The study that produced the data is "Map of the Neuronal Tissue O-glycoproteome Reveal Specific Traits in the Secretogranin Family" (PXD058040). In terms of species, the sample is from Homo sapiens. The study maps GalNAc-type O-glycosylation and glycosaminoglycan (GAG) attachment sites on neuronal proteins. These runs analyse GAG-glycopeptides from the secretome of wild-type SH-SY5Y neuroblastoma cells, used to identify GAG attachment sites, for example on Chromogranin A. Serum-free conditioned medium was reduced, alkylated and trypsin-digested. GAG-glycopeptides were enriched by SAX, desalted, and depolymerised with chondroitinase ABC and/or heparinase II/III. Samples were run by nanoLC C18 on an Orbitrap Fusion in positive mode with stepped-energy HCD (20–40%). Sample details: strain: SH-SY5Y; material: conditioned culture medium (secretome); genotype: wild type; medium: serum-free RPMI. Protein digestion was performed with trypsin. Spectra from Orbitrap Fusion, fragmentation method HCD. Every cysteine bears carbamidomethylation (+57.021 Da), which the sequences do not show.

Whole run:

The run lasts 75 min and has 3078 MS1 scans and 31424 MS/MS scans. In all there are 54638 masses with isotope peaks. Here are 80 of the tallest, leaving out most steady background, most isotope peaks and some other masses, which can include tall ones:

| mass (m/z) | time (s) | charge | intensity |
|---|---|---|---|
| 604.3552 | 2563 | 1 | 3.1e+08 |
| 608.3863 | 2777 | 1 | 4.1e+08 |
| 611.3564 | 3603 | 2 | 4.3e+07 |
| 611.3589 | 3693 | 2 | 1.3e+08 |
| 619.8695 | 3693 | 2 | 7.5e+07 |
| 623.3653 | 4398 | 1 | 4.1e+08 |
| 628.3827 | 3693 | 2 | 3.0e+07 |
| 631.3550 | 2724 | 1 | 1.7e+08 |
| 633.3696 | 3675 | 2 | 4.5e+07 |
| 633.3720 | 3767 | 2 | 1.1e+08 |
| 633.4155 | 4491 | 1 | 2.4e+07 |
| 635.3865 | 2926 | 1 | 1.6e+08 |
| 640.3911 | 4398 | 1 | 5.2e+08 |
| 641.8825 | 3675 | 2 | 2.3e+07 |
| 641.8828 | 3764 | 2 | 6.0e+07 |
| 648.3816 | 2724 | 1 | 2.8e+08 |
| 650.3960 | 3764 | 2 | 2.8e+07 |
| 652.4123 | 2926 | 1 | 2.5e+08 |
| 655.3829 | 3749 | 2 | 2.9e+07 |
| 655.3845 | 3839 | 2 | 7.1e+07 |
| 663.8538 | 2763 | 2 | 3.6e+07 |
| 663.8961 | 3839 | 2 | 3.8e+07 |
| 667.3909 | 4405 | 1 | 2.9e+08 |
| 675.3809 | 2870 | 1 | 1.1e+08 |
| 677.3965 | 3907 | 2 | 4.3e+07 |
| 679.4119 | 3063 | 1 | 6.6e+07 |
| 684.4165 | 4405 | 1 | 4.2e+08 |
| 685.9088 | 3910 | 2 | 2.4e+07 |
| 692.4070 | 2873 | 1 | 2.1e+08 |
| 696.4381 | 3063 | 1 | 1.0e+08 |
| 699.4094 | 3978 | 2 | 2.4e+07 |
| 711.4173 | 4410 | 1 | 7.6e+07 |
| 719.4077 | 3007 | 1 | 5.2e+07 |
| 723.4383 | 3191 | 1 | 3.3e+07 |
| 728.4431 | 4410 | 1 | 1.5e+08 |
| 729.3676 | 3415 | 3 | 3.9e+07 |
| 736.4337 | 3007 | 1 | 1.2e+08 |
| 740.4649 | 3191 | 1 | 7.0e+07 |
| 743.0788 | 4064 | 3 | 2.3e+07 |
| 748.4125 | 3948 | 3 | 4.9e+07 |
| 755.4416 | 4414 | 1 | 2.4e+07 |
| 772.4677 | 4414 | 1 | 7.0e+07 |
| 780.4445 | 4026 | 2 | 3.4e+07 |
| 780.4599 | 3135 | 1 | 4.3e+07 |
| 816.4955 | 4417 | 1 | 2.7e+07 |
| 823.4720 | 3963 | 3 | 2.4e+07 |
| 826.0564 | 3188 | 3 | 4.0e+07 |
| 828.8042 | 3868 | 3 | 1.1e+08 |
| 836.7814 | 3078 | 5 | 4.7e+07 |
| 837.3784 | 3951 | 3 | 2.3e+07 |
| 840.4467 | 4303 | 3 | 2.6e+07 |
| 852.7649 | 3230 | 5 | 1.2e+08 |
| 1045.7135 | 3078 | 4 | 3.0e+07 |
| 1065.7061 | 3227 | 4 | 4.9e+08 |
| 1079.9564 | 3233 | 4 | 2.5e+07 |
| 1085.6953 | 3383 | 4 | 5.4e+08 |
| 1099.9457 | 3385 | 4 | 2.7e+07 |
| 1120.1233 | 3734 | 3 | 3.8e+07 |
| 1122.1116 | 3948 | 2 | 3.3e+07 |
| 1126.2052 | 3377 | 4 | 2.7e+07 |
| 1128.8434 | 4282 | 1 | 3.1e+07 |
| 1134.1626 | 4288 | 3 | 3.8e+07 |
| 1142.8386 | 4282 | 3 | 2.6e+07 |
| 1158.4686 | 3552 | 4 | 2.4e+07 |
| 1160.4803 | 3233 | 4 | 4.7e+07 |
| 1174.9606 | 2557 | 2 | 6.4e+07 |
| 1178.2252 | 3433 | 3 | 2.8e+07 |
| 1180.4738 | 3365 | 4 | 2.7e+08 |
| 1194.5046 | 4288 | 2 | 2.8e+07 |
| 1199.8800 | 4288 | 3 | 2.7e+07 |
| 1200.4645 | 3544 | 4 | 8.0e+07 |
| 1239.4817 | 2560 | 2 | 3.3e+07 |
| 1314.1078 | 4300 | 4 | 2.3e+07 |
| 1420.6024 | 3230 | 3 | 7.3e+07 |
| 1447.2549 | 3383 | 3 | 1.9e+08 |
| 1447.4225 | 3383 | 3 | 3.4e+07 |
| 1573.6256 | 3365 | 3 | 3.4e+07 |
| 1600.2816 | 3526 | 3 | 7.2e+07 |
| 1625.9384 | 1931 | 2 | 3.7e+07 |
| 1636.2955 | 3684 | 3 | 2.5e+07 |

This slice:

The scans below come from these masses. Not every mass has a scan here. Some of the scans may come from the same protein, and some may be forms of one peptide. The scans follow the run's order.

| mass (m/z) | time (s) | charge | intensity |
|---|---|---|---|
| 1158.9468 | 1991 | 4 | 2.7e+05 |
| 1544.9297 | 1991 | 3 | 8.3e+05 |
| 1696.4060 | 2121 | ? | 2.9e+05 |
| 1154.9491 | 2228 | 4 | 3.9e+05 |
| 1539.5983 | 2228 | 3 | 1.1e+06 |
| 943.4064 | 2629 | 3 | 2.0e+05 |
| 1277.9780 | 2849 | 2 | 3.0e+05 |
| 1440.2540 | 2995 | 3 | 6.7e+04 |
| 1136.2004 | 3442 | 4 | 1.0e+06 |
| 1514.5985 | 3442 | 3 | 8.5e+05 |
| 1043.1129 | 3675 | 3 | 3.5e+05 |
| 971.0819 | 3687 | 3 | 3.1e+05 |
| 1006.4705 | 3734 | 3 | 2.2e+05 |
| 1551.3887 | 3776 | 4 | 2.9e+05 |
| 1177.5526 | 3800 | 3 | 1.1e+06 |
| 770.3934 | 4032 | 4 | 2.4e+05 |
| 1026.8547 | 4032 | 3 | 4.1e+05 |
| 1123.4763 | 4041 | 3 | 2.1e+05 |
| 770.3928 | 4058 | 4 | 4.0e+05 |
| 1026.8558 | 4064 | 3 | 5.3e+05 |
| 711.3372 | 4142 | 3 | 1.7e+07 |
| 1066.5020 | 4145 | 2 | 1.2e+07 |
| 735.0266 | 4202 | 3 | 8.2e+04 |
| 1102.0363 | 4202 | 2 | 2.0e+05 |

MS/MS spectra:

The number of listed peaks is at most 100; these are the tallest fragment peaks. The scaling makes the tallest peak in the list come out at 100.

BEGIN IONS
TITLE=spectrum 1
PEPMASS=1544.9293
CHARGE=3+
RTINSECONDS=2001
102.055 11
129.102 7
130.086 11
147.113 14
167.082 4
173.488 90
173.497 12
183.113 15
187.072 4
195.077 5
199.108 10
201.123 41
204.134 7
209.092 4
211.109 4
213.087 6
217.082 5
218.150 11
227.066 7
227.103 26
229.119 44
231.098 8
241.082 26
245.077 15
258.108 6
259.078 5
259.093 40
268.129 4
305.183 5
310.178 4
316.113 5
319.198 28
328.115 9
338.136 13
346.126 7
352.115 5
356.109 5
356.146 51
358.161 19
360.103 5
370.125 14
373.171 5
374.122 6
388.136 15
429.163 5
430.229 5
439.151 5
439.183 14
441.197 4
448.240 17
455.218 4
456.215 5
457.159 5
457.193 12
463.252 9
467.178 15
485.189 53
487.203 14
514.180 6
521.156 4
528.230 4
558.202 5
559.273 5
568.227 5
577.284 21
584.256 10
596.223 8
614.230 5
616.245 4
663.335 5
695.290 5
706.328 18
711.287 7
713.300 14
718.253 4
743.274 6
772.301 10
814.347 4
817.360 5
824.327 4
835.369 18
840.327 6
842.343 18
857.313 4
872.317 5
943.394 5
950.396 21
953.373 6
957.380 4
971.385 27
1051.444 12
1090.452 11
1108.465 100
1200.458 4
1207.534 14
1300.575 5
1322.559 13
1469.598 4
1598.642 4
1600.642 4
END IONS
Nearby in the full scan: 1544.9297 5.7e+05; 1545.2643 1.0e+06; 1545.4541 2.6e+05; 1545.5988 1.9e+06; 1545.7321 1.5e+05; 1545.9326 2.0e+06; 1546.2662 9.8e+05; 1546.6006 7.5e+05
Ion assignments: 102.055 Imm-E, 129.102 y1-H2O, 130.086 y1-NH3, 147.113 y1, 199.108 int EP-CO, 201.123 a2, 209.092 int EP-H2O, 211.109 b2-H2O, 213.087 int ET-H2O, 217.082 int DT, 218.150 y2, 227.066 int ED-H2O, 227.103 int EP, 229.119 b2, 231.098 int ET, 241.082 int EE-H2O, 245.077 int ED, 258.108 int EQ, 259.093 int EE, 316.113 int AED, 319.198 y3, 328.115 int EDT-H2O, 338.136 int EEP-H2O, 346.126 int EDT, 356.109 int EDE-H2O, 356.146 int EEP, 358.161 b3, 360.103 int DED, 370.125 int EEE-H2O, 373.171 int DVGT, 374.122 int EDE, 388.136 int EEE, 430.229 y4-H2O, 448.240 y4, 457.193 int PEET, 485.189 int EEEP, 487.203 b4, 521.156 int DEEM(ox), 528.230 int PEETA, 559.273 y5-H2O, 577.284 y5, 584.256 b5, 695.290 b6-H2O, 706.328 y6, 711.287 int PEEEPE, 713.300 b6, 814.347 a7, 817.360 y7-H2O, 824.327 b7-H2O, 835.369 y7, 842.343 b7, 943.394 a8, 950.396 y8, 953.373 b8-H2O, 971.385 b8, 1051.444 y9, 1090.452 y10-H2O, 1108.465 y10, 1207.534 y11, 1322.559 y12, 1469.598 y13, 1598.642 y14
Best match: VEEEPEEEPEETAEDTTEDTEQDEDEEM(ox)DVGTDEEEETAK, probability 0.99

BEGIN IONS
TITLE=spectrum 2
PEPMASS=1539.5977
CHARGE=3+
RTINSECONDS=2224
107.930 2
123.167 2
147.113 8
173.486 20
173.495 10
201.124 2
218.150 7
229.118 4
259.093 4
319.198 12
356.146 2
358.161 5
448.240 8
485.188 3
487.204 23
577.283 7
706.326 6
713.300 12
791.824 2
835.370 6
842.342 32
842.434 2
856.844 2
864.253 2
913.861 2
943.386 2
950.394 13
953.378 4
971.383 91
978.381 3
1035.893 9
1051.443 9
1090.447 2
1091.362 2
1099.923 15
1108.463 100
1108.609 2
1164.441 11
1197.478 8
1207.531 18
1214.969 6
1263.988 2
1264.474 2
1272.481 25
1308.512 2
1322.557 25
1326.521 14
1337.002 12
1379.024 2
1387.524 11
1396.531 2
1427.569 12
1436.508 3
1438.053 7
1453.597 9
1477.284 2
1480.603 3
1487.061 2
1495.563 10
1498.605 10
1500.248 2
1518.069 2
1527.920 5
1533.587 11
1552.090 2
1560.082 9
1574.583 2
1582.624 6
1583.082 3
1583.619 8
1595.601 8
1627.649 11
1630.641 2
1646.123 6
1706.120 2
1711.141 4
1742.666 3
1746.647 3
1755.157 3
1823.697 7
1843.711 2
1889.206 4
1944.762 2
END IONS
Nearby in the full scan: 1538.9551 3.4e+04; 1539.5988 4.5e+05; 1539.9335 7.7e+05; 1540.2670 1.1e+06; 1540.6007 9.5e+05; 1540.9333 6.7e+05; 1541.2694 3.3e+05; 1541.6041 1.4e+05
Against scan 1, the neutral mass is about 15.99 Da lighter. The peaks in common include that scan's y5, y6, y7, y8, y9, y10, y11 and y12. Moved by the same mass: that scan's y13 to 1453.597.
Ion assignments: 147.113 y1, 201.124 a2, 218.150 y2, 229.118 b2, 259.093 int EE, 319.198 y3, 356.146 int EEP, 358.161 b3, 448.240 y4, 485.188 int EEEP, 487.204 b4, 577.283 y5, 706.326 y6, 713.300 b6, 791.824 y14^2, 835.370 y7, 842.342 b7, 913.861 y16^2, 943.386 a8, 950.394 y8, 953.378 b8-H2O, 971.383 b8, 978.381 y17^2, 1035.893 y18^2, 1051.443 y9, 1090.447 y10-H2O, 1099.923 y19^2, 1108.463 y10, 1164.441 y20^2, 1197.478 b10, 1207.531 y11, 1214.969 y21^2, 1272.481 y22^2, 1308.512 b11-H2O, 1322.557 y12, 1326.521 b11, 1337.002 y23^2, 1379.024 y24-NH3^2, 1387.524 y24^2, 1427.569 b12, 1438.053 y25^2, 1453.597 y13, 1480.603 b13-H2O, 1487.061 y26-NH3^2, 1495.563 y26^2, 1498.605 b13, 1533.587 precursor-H2O^3, 1560.082 y27^2, 1595.601 y28^2, 1627.649 b14, 1646.123 y29^2, 1742.666 b15, 1823.697 y32^2, 1843.711 b16, 1944.762 b17
Best match: VEEEPEEEPEETAEDTTEDTEQDEDEEMDVGTDEEEETAK, probability 0.99

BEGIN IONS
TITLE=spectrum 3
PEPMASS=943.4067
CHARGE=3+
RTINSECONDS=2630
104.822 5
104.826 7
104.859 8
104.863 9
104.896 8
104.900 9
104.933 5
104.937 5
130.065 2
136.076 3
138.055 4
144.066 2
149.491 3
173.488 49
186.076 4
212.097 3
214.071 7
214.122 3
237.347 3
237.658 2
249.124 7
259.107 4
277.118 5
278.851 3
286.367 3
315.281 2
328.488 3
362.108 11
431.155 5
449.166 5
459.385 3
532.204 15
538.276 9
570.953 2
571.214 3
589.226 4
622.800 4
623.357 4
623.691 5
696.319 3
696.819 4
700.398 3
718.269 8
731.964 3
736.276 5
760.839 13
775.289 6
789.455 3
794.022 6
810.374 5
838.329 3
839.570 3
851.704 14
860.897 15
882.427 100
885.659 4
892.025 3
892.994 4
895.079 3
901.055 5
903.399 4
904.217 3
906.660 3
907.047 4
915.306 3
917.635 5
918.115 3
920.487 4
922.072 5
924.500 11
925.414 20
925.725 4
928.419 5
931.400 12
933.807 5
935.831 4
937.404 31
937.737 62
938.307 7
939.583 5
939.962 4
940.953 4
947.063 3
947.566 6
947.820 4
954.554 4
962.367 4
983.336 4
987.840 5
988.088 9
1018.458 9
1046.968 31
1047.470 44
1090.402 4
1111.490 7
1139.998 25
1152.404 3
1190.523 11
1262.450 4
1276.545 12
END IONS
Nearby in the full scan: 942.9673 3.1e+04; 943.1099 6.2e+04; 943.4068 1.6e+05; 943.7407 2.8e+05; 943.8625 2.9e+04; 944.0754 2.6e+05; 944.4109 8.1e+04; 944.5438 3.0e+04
Ion assignments: 136.076 Imm-Y, 249.124 a2, 259.107 b2-H2O, 277.118 b2, 431.155 b4-H2O, 449.166 b4, 532.204 b5-H2O, 589.226 b6-H2O, 622.800 y10^2, 696.319 y11^2, 696.819 y11^2 isotope, 718.269 b7-H2O, 736.276 b7, 760.839 y12^2, 775.289 b8-H2O, 810.374 y13^2, 860.897 y14^2, 922.072 precursor-CH4SO^3, 925.414 y15^2, 937.404 precursor-H2O^3, 937.737 precursor-NH3^3, 1018.458 y16^2, 1046.968 y17^2, 1047.470 y17^2 isotope, 1090.402 b10-H2O, 1111.490 y18^2, 1139.998 y19^2, 1190.523 y20^2, 1276.545 y22^2
Best match: EFGDTGEGWETVEM(ox)HPAYTEEELR, probability 0.99

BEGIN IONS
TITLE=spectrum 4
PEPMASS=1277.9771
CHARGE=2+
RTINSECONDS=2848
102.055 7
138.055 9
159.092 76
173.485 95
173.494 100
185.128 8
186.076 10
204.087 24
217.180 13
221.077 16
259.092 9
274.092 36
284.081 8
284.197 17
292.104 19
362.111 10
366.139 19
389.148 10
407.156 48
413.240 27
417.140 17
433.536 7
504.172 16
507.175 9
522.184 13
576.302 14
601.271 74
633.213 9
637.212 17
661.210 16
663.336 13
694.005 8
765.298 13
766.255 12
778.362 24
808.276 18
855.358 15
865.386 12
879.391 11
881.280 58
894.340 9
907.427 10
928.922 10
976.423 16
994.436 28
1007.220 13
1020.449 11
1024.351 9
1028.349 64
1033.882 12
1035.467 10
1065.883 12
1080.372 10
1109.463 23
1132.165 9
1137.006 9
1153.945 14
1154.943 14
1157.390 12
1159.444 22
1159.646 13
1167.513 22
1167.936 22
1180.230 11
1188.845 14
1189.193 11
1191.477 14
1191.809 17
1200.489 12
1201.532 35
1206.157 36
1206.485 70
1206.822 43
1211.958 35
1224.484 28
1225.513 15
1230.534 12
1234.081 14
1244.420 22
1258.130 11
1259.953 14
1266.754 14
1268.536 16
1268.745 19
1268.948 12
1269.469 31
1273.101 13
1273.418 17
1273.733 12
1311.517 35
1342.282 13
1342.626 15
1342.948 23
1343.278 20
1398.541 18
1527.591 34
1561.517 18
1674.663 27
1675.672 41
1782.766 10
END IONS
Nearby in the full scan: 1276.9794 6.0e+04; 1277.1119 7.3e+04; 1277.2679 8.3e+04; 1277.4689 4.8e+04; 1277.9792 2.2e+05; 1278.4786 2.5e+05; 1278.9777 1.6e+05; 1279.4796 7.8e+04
Ion assignments: 102.055 Imm-E, 159.092 Imm-W, 185.128 b2, 221.077 y2, 284.197 b3, 389.148 y3-H2O, 407.156 y3, 413.240 b4, 417.140 int DDW, 504.172 y4-H2O, 507.175 int FDED, 522.184 y4, 576.302 b5, 637.212 y5, 663.336 b6, 766.255 y6, 778.362 b7, 865.386 b8, 881.280 y7, 976.423 b9-H2O, 994.436 b9, 1028.349 y8, 1109.463 b10, 1157.390 y9, 1206.485 b11-H2O, 1224.484 b11, 1244.420 y10, 1269.469 precursor-NH3^2, 1311.517 b12, 1398.541 b13, 1527.591 b14, 1561.517 y13, 1674.663 b15, 1675.672 b15 isotope
Best match: IAVEYSDSEDDSSEFDEDDWSD, probability 0.99

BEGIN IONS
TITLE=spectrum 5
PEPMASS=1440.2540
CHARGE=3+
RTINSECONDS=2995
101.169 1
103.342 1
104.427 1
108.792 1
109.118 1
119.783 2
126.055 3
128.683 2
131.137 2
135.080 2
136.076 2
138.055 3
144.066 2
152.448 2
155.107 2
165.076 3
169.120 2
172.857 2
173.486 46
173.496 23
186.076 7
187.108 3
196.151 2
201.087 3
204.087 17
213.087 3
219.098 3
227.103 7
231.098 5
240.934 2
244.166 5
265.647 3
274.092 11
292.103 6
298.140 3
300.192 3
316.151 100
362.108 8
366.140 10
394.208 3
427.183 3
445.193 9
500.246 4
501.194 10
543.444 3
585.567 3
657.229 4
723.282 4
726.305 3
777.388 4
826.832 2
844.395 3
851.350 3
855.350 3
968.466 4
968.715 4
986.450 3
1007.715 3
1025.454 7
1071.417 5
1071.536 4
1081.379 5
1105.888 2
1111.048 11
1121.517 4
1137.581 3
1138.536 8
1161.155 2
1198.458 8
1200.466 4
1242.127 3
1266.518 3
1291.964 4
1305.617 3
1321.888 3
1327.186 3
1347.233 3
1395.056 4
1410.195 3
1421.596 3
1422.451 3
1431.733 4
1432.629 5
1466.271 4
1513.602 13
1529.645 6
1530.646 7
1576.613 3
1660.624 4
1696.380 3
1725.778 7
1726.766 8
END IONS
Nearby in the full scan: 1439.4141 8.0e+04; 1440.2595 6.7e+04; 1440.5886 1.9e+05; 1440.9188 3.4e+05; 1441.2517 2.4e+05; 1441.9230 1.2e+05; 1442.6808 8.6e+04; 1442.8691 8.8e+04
Ion assignments: 136.076 Imm-Y, 201.087 y2-H2O, 219.098 y2, 298.140 y3-H2O, 316.151 y3, 427.183 y4-H2O, 445.193 y4, 501.194 b5, 723.282 y6, 726.305 b7, 851.350 y7, 855.350 b8, 1025.454 b10, 1071.417 y9, 1121.517 b11-NH3, 1138.536 b11, 1200.466 y10, 1513.602 y13, 1529.645 b14, 1530.646 b14 isotope, 1660.624 y14, 1725.778 b16
Best match: NEEGAPQEGILEDM(ox)PVDPDNEAYEM(ox)PSEEGYQDYEPEA, probability 0.90

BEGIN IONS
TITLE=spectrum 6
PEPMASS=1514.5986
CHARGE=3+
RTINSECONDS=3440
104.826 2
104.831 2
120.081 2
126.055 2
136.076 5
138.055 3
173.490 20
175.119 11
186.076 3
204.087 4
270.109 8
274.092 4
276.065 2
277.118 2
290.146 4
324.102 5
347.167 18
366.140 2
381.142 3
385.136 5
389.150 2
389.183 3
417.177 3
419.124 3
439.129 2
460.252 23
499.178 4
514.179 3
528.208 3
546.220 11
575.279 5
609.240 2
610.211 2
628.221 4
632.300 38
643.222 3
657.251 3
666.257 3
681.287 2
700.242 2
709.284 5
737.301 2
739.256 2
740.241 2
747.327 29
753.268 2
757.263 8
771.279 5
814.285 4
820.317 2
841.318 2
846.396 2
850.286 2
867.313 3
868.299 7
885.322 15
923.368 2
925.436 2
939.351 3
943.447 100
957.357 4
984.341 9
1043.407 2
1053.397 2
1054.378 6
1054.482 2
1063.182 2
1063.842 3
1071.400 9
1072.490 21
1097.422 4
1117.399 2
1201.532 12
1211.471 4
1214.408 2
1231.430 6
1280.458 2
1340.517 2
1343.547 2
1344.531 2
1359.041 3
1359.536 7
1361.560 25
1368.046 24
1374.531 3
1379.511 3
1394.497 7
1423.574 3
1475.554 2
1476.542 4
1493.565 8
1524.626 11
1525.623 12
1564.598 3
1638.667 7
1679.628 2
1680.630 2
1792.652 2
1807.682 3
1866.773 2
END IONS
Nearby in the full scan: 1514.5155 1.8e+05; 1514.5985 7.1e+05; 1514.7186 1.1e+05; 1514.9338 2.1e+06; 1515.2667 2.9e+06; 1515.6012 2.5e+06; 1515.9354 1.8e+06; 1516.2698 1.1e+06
Ion assignments: 120.081 Imm-F, 136.076 Imm-Y, 175.119 y1, 270.109 int PDG, 276.065 int CD, 277.118 int FE, 290.146 y2, 324.102 int CY, 347.167 y3, 366.140 b4-H2O, 385.136 int PDGD, 389.150 int CDL, 417.177 int PGDF, 419.124 int CEE, 439.129 int YCD, 460.252 y4, 499.178 b5, 514.179 int PDGDE, 546.220 int PGDFE, 575.279 y5, 610.211 b6-H2O, 628.221 b6, 632.300 y6, 643.222 int PDGDEE, 681.287 y12^2, 709.284 int PGDFEY, 739.256 b7-H2O, 740.241 b7-NH3, 747.327 y7, 757.263 b7, 814.285 b8, 846.396 y8, 867.313 b9-H2O, 868.299 b9-NH3, 885.322 b9, 925.436 y9-H2O, 943.447 y9, 1043.407 a10, 1053.397 b10-H2O, 1054.378 b10-NH3, 1054.482 y10-H2O, 1071.400 b10, 1072.490 y10, 1201.532 y11, 1214.408 b11-NH3, 1231.430 b11, 1343.547 y12-H2O, 1344.531 y12-NH3, 1359.041 y23-H2O^2, 1359.536 y23-NH3^2, 1361.560 y12, 1368.046 y23^2, 1394.497 b12, 1423.574 y24-NH3^2, 1475.554 b13-H2O, 1476.542 b13-NH3, 1493.565 b13, 1524.626 y13, 1525.623 y13 isotope, 1564.598 b14, 1638.667 y14, 1679.628 b15, 1680.630 b15 isotope, 1807.682 b16, 1866.773 y16
Best match: NPDGDEEGAWCYVADQPGDFEYCDLNYCEEPVDGDLGDR, probability 0.99

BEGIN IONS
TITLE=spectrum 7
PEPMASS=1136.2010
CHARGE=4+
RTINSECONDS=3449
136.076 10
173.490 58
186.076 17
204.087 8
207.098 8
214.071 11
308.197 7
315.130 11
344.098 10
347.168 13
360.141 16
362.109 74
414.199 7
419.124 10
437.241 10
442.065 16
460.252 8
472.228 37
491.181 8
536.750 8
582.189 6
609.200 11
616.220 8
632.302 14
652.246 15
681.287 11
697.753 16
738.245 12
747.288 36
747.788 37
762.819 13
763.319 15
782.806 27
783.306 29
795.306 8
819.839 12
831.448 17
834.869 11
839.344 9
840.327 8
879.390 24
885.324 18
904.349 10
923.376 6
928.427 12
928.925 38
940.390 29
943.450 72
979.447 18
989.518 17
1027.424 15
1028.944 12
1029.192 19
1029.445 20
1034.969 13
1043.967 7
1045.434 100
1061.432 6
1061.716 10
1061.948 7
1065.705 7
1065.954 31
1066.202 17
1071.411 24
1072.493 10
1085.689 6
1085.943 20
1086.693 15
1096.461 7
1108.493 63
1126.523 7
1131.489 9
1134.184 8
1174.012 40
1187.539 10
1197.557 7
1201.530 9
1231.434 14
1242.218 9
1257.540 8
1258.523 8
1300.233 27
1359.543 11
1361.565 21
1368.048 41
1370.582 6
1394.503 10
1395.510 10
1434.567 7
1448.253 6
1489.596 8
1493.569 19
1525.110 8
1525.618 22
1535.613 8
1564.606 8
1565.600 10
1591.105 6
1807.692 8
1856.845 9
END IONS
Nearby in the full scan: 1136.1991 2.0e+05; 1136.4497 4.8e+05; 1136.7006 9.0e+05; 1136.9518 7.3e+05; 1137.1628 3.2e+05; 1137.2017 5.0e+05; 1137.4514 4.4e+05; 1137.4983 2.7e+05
The same neutral mass as scan 6, at another charge and at about the same time. Shared peaks include scan 6's y4, y6, y9, y10, y11, y12, y12^2 and y23^2.
Ion assignments: 136.076 Imm-Y, 315.130 int ADQ, 347.168 y3, 414.199 int VADQ, 419.124 int CEE, 460.252 y4, 472.228 y9^2, 536.750 y10^2, 582.189 int YCEE, 632.302 y6, 681.287 y12^2, 762.819 y13^2, 763.319 y13^2 isotope, 819.839 y14^2, 885.324 b9, 943.450 y9, 1071.411 b10, 1072.493 y10, 1201.530 y11, 1231.434 b11, 1359.543 y23-NH3^2, 1361.565 y12, 1368.048 y23^2, 1394.503 b12, 1395.510 b12 isotope, 1489.596 y25^2, 1493.569 b13, 1525.110 y26^2, 1525.618 y26^2 isotope, 1564.606 b14, 1565.600 b14 isotope, 1807.692 b16
Best match: NPDGDEEGAWCYVADQPGDFEYCDLNYCEEPVDGDLGDR, probability 0.90

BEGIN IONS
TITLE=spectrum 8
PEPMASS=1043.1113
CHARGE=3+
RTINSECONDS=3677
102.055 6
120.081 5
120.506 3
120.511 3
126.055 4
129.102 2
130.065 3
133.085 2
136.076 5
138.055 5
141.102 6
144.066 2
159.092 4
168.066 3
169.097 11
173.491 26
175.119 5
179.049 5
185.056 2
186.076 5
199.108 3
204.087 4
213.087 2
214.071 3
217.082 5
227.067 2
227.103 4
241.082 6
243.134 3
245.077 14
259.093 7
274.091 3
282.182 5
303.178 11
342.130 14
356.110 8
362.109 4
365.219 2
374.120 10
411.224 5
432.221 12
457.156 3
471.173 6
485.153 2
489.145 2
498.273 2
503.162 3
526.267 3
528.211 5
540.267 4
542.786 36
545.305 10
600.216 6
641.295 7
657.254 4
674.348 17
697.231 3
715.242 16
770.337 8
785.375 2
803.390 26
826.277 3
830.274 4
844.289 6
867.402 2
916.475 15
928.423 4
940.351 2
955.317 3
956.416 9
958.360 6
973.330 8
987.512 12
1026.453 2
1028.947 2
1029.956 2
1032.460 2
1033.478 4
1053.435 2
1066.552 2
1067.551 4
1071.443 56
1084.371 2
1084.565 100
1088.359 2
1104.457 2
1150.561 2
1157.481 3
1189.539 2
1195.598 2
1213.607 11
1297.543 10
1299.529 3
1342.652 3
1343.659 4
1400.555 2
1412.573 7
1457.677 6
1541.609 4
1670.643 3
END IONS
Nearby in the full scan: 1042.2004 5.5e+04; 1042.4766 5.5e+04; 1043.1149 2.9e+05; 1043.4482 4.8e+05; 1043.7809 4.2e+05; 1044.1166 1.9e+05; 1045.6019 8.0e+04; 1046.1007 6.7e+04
Ion assignments: 102.055 Imm-E, 141.102 int PA-CO, 159.092 Imm-W, 169.097 int PA, 175.119 y1, 199.108 int PE-CO, 213.087 int DP, 217.082 int DE-CO, 227.067 int DE-H2O, 227.103 int PE, 241.082 int EE-H2O, 243.134 int LE, 245.077 int DE, 259.093 int EE, 282.182 int PAL, 303.178 y2, 342.130 int DPE, 356.110 int EDE-H2O, 374.120 int EDE, 411.224 int EPAL, 432.221 y3, 457.156 int DPED, 471.173 int PEDE, 489.145 int DEED, 498.273 a4, 503.162 int EDEE, 526.267 b4, 528.211 int PEWD, 540.267 int PALEE, 542.786 y9^2, 545.305 y4, 600.216 int PEDEE, 641.295 b5, 657.254 int PEWDE, 674.348 y5, 715.242 int PEDEED, 770.337 b6, 785.375 y6-H2O, 803.390 y6, 916.475 y7, 928.423 a7, 956.416 b7, 987.512 y8, 1028.947 y17^2, 1053.435 b8-H2O, 1066.552 y9-H2O, 1071.443 b8, 1084.565 y9, 1195.598 y10-H2O, 1213.607 y10, 1297.543 b10, 1342.652 y11, 1343.659 y11 isotope, 1412.573 b11, 1457.677 y12, 1541.609 b12, 1670.643 b13
Best match: LPEWDEWDPEDEEDEEPALEELEQR, probability 0.99

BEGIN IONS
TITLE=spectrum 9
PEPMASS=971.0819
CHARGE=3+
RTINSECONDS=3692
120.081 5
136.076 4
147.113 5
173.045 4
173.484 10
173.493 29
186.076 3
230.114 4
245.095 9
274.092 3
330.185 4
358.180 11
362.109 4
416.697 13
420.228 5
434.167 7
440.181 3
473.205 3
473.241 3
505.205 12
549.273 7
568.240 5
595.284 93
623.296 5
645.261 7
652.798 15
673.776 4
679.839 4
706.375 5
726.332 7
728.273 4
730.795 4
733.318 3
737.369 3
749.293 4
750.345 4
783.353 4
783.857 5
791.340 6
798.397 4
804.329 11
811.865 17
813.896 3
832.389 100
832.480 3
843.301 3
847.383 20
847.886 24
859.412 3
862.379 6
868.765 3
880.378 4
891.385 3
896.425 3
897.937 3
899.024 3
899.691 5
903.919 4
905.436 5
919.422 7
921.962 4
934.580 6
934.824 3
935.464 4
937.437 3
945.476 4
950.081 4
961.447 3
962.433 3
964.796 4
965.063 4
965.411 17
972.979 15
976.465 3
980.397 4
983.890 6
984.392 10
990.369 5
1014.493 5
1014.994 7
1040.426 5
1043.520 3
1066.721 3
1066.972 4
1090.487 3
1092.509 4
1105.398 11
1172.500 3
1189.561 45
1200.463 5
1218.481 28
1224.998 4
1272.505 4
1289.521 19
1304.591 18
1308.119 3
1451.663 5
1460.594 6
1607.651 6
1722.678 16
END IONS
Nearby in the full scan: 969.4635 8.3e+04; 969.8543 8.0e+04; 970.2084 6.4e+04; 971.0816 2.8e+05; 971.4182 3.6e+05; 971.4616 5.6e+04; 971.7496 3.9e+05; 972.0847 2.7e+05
Ion assignments: 120.081 Imm-F, 136.076 Imm-Y, 147.113 y1, 245.095 int PM(ox), 358.180 int PM(ox)I, 416.697 y7^2, 420.228 y3, 434.167 int GNFD, 440.181 b3, 473.205 int DPM(ox)I, 473.241 y8^2, 549.273 y4, 568.240 b4, 595.284 y10^2, 652.798 y11^2, 726.332 y12^2, 728.273 b5, 783.353 y13^2, 783.857 y13^2 isotope, 811.865 y14^2, 832.389 y7, 843.301 b6, 847.383 y15^2, 847.886 y15^2 isotope, 903.919 y16^2, 945.476 y8, 961.447 y17^2, 965.411 precursor-NH3^3, 990.369 b7, 1092.509 y9, 1105.398 b8, 1172.500 y20^2, 1189.561 y10, 1200.463 b9-H2O, 1218.481 b9, 1289.521 b10, 1304.591 y11, 1451.663 y12, 1460.594 b12, 1607.651 b13, 1722.678 b14
Best match: EFYQCDFDIAGNFDPM(ox)IPDAECLK, probability 0.99

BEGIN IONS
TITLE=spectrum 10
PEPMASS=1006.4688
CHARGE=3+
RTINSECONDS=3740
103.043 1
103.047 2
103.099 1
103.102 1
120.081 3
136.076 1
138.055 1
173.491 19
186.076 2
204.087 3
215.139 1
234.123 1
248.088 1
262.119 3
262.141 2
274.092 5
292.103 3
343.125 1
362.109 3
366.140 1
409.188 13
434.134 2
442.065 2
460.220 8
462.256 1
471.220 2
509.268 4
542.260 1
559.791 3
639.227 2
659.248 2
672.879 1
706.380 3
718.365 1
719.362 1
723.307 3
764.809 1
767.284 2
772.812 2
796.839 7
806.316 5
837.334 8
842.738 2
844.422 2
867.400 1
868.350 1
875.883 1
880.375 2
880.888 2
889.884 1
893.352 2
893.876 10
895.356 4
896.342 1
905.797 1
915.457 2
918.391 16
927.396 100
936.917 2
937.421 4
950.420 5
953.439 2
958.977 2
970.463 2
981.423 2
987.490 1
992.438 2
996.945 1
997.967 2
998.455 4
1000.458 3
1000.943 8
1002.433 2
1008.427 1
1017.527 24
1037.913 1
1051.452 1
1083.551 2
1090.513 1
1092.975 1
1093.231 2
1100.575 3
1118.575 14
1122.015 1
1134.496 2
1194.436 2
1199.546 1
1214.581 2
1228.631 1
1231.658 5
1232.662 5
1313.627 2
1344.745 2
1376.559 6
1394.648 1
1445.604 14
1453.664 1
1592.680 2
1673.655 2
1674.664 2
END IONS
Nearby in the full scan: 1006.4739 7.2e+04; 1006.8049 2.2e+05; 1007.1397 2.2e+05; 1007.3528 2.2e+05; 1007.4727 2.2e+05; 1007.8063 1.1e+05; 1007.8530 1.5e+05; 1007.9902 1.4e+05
Ion assignments: 120.081 Imm-F, 136.076 Imm-Y, 262.141 y2, 434.134 b4, 462.256 y4, 509.268 y9^2, 559.791 y10^2, 659.248 b6, 672.879 y12^2, 706.380 y6, 806.316 b7, 893.352 b8, 1000.458 precursor-H2O^3, 1017.527 y9, 1100.575 y10-H2O, 1118.575 y10, 1134.496 b10, 1231.658 y11, 1232.662 y11 isotope, 1344.745 y12, 1673.655 b14, 1674.664 b14 isotope
Best match: ADCSPQFSQICSYEIITPDVPFTVDK, probability 0.90

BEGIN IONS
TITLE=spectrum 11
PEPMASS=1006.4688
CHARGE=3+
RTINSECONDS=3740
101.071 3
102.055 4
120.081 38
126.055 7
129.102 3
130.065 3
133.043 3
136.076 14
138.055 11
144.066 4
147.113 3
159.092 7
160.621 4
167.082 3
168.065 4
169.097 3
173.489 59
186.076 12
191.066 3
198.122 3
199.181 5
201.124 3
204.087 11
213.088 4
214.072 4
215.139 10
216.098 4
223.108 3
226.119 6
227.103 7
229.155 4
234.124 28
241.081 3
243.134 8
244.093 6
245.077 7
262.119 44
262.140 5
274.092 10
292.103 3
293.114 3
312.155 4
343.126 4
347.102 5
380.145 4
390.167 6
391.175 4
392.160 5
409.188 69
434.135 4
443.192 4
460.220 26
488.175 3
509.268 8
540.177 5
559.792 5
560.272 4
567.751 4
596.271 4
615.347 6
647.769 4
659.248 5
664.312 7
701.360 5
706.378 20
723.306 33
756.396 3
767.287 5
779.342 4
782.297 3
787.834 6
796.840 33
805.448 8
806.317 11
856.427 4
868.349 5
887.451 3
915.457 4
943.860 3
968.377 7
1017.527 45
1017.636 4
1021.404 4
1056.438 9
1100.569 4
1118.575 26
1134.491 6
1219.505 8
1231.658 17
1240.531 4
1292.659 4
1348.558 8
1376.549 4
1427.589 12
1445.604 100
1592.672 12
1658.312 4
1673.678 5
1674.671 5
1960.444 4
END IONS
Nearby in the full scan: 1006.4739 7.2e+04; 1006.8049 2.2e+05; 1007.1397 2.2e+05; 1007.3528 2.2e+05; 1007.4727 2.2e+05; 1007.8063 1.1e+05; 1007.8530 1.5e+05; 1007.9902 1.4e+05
Same precursor as scan 10 and at about the same time. Shared peaks include scan 10's b10, y2, y6, y9, y9^2, y10, y10^2 and y11.
Ion assignments: 101.071 Imm-Q, 102.055 Imm-E, 120.081 Imm-F, 129.102 y1-H2O, 133.043 Imm-C(cam), 136.076 Imm-Y, 147.113 y1, 262.140 y2, 312.155 int PDV, 347.102 b3, 380.145 int SYE, 434.135 b4, 460.220 int SPQF, 509.268 y9^2, 540.177 int CSYE, 559.792 y10^2, 560.272 int PFTVD, 659.248 b6, 701.360 int PQFSQI, 706.378 y6, 805.448 y7, 806.317 b7, 1017.527 y9, 1021.404 b9, 1100.569 y10-H2O, 1118.575 y10, 1134.491 b10, 1231.658 y11
Best match: ADCSPQFSQICSYEIITPDVPFTVDK, probability 0.99

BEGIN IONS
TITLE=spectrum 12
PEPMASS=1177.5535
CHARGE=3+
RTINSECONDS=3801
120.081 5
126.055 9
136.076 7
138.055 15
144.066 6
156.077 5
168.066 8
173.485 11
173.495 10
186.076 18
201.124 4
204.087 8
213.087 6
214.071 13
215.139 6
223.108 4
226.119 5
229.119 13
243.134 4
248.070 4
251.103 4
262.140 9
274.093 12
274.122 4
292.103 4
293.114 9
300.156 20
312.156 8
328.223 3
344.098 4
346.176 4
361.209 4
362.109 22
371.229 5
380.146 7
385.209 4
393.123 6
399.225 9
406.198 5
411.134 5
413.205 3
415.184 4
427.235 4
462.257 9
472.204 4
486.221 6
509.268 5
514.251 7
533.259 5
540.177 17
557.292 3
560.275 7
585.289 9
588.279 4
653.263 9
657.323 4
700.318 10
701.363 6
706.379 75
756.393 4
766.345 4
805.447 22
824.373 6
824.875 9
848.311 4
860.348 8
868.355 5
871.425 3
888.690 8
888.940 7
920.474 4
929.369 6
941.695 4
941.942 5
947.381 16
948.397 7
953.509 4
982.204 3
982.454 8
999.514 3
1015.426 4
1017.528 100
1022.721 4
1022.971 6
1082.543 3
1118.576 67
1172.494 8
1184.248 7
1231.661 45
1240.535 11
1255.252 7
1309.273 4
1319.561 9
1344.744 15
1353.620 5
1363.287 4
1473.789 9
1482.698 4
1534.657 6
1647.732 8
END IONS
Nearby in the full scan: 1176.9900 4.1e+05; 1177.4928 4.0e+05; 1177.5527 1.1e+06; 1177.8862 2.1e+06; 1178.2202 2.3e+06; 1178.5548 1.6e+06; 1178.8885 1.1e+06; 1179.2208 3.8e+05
Relative to scan 10, this peptide measures about 513.25 Da heavier. Shared peaks include scan 10's y2, y4, y6, y9, y9^2, y10, y11 and y12. Shifted by that mass: that scan's b4 to 947.381 (b9 here), b6 to 1172.494 (b11 here), b7 to 1319.561 (b12 here), b10 to 1647.732 (b15 here).
Ion assignments: 120.081 Imm-F, 136.076 Imm-Y, 201.124 a2, 213.087 int PD, 215.139 int IT, 223.108 int SY-CO, 226.119 int PQ, 229.119 b2, 243.134 int EI, 248.070 int CS, 251.103 int SY, 262.140 y2, 274.122 int IC, 293.114 int YE, 300.156 b3, 312.156 int PDV, 328.223 int IIT, 346.176 int PFT, 361.209 y3, 371.229 a4, 380.146 int SYE, 393.123 int CSY-H2O, 399.225 b4, 406.198 int YEI, 411.134 int CSY, 413.205 int TPDV, 415.184 int EAVD, 462.257 y4, 509.268 y9^2, 514.251 b5, 540.177 int CSYE, 557.292 a6, 560.275 int PFTVD, 585.289 b6, 588.279 int PQFSQ, 657.323 int PDVPFT, 700.318 b7, 701.363 int PQFSQI, 706.379 y6, 805.447 y7, 860.348 b8, 920.474 y8, 929.369 b9-H2O, 947.381 b9, 999.514 y9-H2O, 1017.528 y9, 1118.576 y10, 1172.494 b11, 1231.661 y11, 1319.561 b12, 1344.744 y12, 1473.789 y13, 1534.657 b14, 1647.732 b15
Best match: VEAVDADCSPQFSQICSYEIITPDVPFTVDK, probability 0.99

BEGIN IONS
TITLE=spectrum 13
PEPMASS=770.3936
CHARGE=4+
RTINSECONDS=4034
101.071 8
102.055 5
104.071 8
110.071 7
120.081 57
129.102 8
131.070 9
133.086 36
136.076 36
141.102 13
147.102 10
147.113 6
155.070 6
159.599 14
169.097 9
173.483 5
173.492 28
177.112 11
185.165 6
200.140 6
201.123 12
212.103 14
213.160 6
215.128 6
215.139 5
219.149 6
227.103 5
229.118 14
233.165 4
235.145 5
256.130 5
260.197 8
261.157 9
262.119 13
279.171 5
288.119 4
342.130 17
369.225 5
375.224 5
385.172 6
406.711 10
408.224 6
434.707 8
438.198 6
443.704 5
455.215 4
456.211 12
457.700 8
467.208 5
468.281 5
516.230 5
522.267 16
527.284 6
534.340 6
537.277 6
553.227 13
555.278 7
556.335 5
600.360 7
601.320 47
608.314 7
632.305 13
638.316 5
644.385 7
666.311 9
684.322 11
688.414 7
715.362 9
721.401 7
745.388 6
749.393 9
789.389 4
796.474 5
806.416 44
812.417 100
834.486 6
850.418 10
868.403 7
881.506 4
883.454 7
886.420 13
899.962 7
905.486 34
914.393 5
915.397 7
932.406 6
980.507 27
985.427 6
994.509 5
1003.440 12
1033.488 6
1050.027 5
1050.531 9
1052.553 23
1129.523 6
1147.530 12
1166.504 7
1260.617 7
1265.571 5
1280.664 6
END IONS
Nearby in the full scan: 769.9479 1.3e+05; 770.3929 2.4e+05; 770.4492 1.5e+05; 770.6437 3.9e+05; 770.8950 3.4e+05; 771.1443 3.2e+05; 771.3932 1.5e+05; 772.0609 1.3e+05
Ion assignments: 101.071 Imm-Q, 102.055 Imm-E, 110.071 Imm-H, 129.102 y1-H2O, 136.076 Imm-Y, 141.102 a2, 147.113 y1, 169.097 b2, 256.130 b3, 260.197 y2, 288.119 int SAE, 342.130 int PED, 375.224 y3, 385.172 int PSAE, 406.711 y7^2, 438.198 b5-H2O, 455.215 int PEDL, 456.211 b5, 527.284 a6, 553.227 int PNPED, 555.278 b6, 601.320 y5, 666.311 b7-H2O, 684.322 b7, 715.362 y6, 812.417 y7, 850.418 b16^2, 868.403 b9-CH4SO, 883.454 y8, 899.962 b17^2, 914.393 b9-H2O, 932.406 b9, 980.507 y9, 985.427 b10-H2O, 1003.440 b10, 1050.027 b20^2, 1050.531 b20^2 isotope, 1166.504 b11, 1265.571 b12
Best match: APSAEVEM(ox)TAYVILAHVTAQPAPNPEDLK, probability 0.99
Probable second peptide in the scan: VEGTEPTTAFNLFVGNLNFNK/3 at m/z 771.39, with 229.118 b2, 261.157 y2, 408.224 y3, 516.230 b5, 522.267 y4, 749.393 y6, 806.416 y7, 886.420 b9, 905.486 y8, 1033.488 b10, 1052.553 y9, 1147.530 b11, 1260.617 b12

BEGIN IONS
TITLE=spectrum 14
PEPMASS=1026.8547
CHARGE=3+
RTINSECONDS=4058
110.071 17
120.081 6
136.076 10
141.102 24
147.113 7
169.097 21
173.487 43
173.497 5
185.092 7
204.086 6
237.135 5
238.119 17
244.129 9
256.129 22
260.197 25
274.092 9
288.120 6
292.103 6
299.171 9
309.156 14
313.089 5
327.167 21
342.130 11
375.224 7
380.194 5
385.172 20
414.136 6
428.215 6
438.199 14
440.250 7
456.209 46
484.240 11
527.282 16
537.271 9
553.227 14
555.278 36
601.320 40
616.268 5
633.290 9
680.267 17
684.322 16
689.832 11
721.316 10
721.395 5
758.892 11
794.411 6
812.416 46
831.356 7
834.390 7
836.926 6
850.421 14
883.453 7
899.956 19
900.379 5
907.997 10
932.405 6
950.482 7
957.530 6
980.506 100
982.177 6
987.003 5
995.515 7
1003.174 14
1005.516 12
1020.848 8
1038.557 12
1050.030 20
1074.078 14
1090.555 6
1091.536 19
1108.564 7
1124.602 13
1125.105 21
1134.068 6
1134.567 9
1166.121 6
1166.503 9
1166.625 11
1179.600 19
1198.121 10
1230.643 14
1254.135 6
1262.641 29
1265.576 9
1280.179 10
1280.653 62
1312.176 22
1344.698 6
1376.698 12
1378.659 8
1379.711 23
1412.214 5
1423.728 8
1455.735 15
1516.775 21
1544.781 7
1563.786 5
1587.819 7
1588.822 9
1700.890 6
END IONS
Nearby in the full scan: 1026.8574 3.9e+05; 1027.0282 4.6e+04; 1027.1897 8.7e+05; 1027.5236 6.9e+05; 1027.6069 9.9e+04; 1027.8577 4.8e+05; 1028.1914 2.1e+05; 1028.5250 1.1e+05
Same neutral mass as scan 13, in a different charge state and at about the same time. Shared peaks include scan 13's b20^2, y1, y2, y3, y5, y7, y8 and y9.
Ion assignments: 110.071 Imm-H, 136.076 Imm-Y, 141.102 a2, 147.113 y1, 169.097 b2, 185.092 int PS, 237.135 int HV, 238.119 b3-H2O, 256.129 b3, 260.197 y2, 288.120 int SAE, 299.171 a4, 309.156 b4-H2O, 327.167 b4, 342.130 int PED, 375.224 y3, 380.194 int PAPN, 385.172 int PSAE, 428.215 a5, 438.199 b5-H2O, 456.209 b5, 484.240 int PSAEV, 527.282 a6, 537.271 b6-H2O, 553.227 int PNPED, 555.278 b6, 601.320 y5, 684.322 b7, 758.892 y14^2, 794.411 y15^2, 812.416 y7, 831.356 b8, 850.421 b16^2, 883.453 y8, 899.956 b17^2, 932.405 b9, 950.482 b18^2, 980.506 y9, 1003.174 y28^3, 1005.516 precursor-CH4SO^3, 1020.848 precursor-H2O^3, 1038.557 y19^2, 1050.030 b20^2, 1074.078 y20^2, 1090.555 y10-H2O, 1091.536 y10-NH3, 1108.564 y10, 1124.602 y21^2, 1125.105 y21^2 isotope, 1134.068 b22^2, 1134.567 b22^2 isotope, 1166.121 y22-CH4SO^2, 1166.503 b11, 1166.625 y22-CH4SO^2 isotope, 1179.600 y11, 1198.121 y22^2, 1230.643 y23-CH4SO^2, 1254.135 y23-NH3^2, 1262.641 y23^2, 1265.576 b12, 1280.179 y24-CH4SO^2, 1280.653 y12, 1312.176 y24^2, 1344.698 y25-CH4SO^2, 1376.698 y25^2, 1378.659 b13, 1379.711 y13, 1412.214 y26^2, 1423.728 y27-CH4SO^2, 1455.735 y27^2, 1516.775 y14, 1544.781 b15-H2O, 1587.819 y15, 1588.822 y15 isotope, 1700.890 y16
Best match: APSAEVEM(ox)TAYVILAHVTAQPAPNPEDLK, probability 0.98

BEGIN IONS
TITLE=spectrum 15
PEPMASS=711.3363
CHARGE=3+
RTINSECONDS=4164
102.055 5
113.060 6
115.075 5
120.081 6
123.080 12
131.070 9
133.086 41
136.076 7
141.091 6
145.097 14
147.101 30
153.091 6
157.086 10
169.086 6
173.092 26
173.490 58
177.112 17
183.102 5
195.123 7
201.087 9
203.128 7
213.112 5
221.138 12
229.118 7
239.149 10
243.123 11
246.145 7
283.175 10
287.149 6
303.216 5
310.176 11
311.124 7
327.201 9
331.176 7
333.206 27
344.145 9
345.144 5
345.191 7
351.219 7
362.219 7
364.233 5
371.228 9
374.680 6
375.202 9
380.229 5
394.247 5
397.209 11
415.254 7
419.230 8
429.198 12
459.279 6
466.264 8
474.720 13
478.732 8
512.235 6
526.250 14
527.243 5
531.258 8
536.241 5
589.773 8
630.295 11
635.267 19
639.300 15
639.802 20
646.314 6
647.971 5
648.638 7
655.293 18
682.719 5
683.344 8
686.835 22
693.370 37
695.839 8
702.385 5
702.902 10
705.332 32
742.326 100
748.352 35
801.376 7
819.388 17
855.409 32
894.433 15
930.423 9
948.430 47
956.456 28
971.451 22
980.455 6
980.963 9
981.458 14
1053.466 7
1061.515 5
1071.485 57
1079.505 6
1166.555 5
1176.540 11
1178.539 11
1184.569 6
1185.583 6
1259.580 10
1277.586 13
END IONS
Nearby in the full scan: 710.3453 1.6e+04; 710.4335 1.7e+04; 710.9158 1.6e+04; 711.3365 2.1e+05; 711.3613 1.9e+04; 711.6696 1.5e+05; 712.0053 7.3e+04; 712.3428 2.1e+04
Ion assignments: 102.055 Imm-E, 120.081 Imm-F, 136.076 Imm-Y, 145.097 a2, 173.092 b2, 201.087 int EA, 229.118 int LD, 310.176 y2, 397.209 y3, 429.198 int DEAI, 478.732 y8^2, 526.250 y4, 527.243 y9-H2O^2, 536.241 y9^2, 635.267 b6, 655.293 y5, 705.332 precursor-H2O^3, 742.326 y6, 748.352 b7, 801.376 b8-H2O, 819.388 b8, 855.409 y7, 930.423 b9-H2O, 948.430 b9, 956.456 y8, 971.451 y17-H2O^2, 980.455 y17^2, 980.963 y17^2 isotope, 981.458 y17^2 2nd isotope, 1053.466 y9-H2O, 1061.515 b10, 1071.485 y9, 1166.555 y10-H2O, 1176.540 b11, 1184.569 y10, 1185.583 y10 isotope, 1259.580 b12-H2O, 1277.586 b12
Best match: TAFDEAIAELDTLSEESYK, probability 0.99

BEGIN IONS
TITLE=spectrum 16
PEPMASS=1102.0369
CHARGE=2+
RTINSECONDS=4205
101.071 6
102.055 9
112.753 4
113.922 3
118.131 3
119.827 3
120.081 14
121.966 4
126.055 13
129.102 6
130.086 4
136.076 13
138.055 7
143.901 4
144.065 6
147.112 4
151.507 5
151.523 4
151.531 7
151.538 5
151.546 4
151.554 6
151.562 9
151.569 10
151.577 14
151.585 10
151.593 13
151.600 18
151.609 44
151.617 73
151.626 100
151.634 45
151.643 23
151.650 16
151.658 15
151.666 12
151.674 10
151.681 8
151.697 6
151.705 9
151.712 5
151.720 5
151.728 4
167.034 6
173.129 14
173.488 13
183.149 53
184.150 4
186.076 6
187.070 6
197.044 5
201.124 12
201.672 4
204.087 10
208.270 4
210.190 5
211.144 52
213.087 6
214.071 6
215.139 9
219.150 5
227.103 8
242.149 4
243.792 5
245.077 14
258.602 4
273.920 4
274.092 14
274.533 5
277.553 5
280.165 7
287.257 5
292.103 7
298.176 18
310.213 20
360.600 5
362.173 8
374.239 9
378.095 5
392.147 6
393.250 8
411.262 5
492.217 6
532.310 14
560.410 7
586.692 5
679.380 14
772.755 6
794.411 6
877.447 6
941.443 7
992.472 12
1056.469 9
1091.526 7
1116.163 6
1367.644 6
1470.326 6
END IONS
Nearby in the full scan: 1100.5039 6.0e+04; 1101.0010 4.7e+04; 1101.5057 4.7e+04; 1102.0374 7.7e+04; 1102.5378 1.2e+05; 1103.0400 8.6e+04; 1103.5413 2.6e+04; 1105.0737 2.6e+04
Ion assignments: 102.055 Imm-E, 120.081 Imm-F, 129.102 y1-H2O, 130.086 y1-NH3, 147.112 y1, 173.129 a2, 201.124 b2, 280.165 b3-H2O, 298.176 b3, 374.239 y4, 393.250 b4-H2O, 411.262 b4, 532.310 y6, 679.380 y7, 794.411 y8, 877.447 y9-CH4SO, 941.443 y9, 992.472 y10-CH4SO, 1056.469 y10, 1367.644 y13-CH4SO
Best match: SLPIVFDEFVDM(ox)DFGTGAVK, probability 0.90

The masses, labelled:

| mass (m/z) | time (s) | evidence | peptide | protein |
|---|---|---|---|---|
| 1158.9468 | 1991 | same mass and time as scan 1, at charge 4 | VEEEPEEEPEETAEDTTEDTEQDEDEEM(ox)DVGTDEEEETAK | HSP90B1 |
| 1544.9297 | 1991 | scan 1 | VEEEPEEEPEETAEDTTEDTEQDEDEEM(ox)DVGTDEEEETAK | HSP90B1 |
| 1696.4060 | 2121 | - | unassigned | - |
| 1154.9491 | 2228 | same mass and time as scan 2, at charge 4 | VEEEPEEEPEETAEDTTEDTEQDEDEEMDVGTDEEEETAK | HSP90B1 |
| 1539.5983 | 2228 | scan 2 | VEEEPEEEPEETAEDTTEDTEQDEDEEMDVGTDEEEETAK | HSP90B1 |
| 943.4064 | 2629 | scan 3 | EFGDTGEGWETVEM(ox)HPAYTEEELR | NUCB1 |
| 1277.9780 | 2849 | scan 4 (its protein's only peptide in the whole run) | IAVEYSDSEDDSSEFDEDDWSD | WASF2 (rests on one peptide) |
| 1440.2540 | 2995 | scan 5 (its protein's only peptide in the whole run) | NEEGAPQEGILEDM(ox)PVDPDNEAYEM(ox)PSEEGYQDYEPEA | SNCA (rests on one peptide) |
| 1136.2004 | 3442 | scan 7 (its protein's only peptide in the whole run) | NPDGDEEGAWCYVADQPGDFEYCDLNYCEEPVDGDLGDR | F2 of Bos taurus, a contaminant (rests on one peptide) |
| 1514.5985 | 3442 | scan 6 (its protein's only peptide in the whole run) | NPDGDEEGAWCYVADQPGDFEYCDLNYCEEPVDGDLGDR | F2 of Bos taurus, a contaminant (rests on one peptide) |
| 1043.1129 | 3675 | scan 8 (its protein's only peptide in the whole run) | LPEWDEWDPEDEEDEEPALEELEQR | ARL10 (rests on one peptide) |
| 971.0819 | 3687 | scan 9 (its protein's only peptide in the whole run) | EFYQCDFDIAGNFDPM(ox)IPDAECLK | HARS1 (rests on one peptide) |
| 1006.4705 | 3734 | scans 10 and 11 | ADCSPQFSQICSYEIITPDVPFTVDK | CLSTN1 |
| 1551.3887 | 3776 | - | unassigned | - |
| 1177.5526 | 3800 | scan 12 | VEAVDADCSPQFSQICSYEIITPDVPFTVDK | CLSTN1 |
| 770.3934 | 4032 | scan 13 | APSAEVEM(ox)TAYVILAHVTAQPAPNPEDLK | A2M of Bos taurus, a contaminant |
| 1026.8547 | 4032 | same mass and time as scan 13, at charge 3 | APSAEVEM(ox)TAYVILAHVTAQPAPNPEDLK | A2M of Bos taurus, a contaminant |
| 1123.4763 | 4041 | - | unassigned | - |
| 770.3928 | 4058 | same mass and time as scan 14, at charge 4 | APSAEVEM(ox)TAYVILAHVTAQPAPNPEDLK | A2M of Bos taurus, a contaminant |
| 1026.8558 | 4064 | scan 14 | APSAEVEM(ox)TAYVILAHVTAQPAPNPEDLK | A2M of Bos taurus, a contaminant |
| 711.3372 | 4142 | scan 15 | TAFDEAIAELDTLSEESYK | YWHAZ |
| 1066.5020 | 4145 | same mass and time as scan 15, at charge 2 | TAFDEAIAELDTLSEESYK | YWHAZ |
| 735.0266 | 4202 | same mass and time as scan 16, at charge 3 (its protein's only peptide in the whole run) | SLPIVFDEFVDM(ox)DFGTGAVK | VARS1 (rests on one peptide) |
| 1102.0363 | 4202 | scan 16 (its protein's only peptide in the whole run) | SLPIVFDEFVDM(ox)DFGTGAVK | VARS1 (rests on one peptide) |

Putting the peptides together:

- Scans 10, 11 and 12: 2 peptides of Calsyntenin-1 (CLSTN1, O94985). These scans cover residues 185-215 of its 981 residues.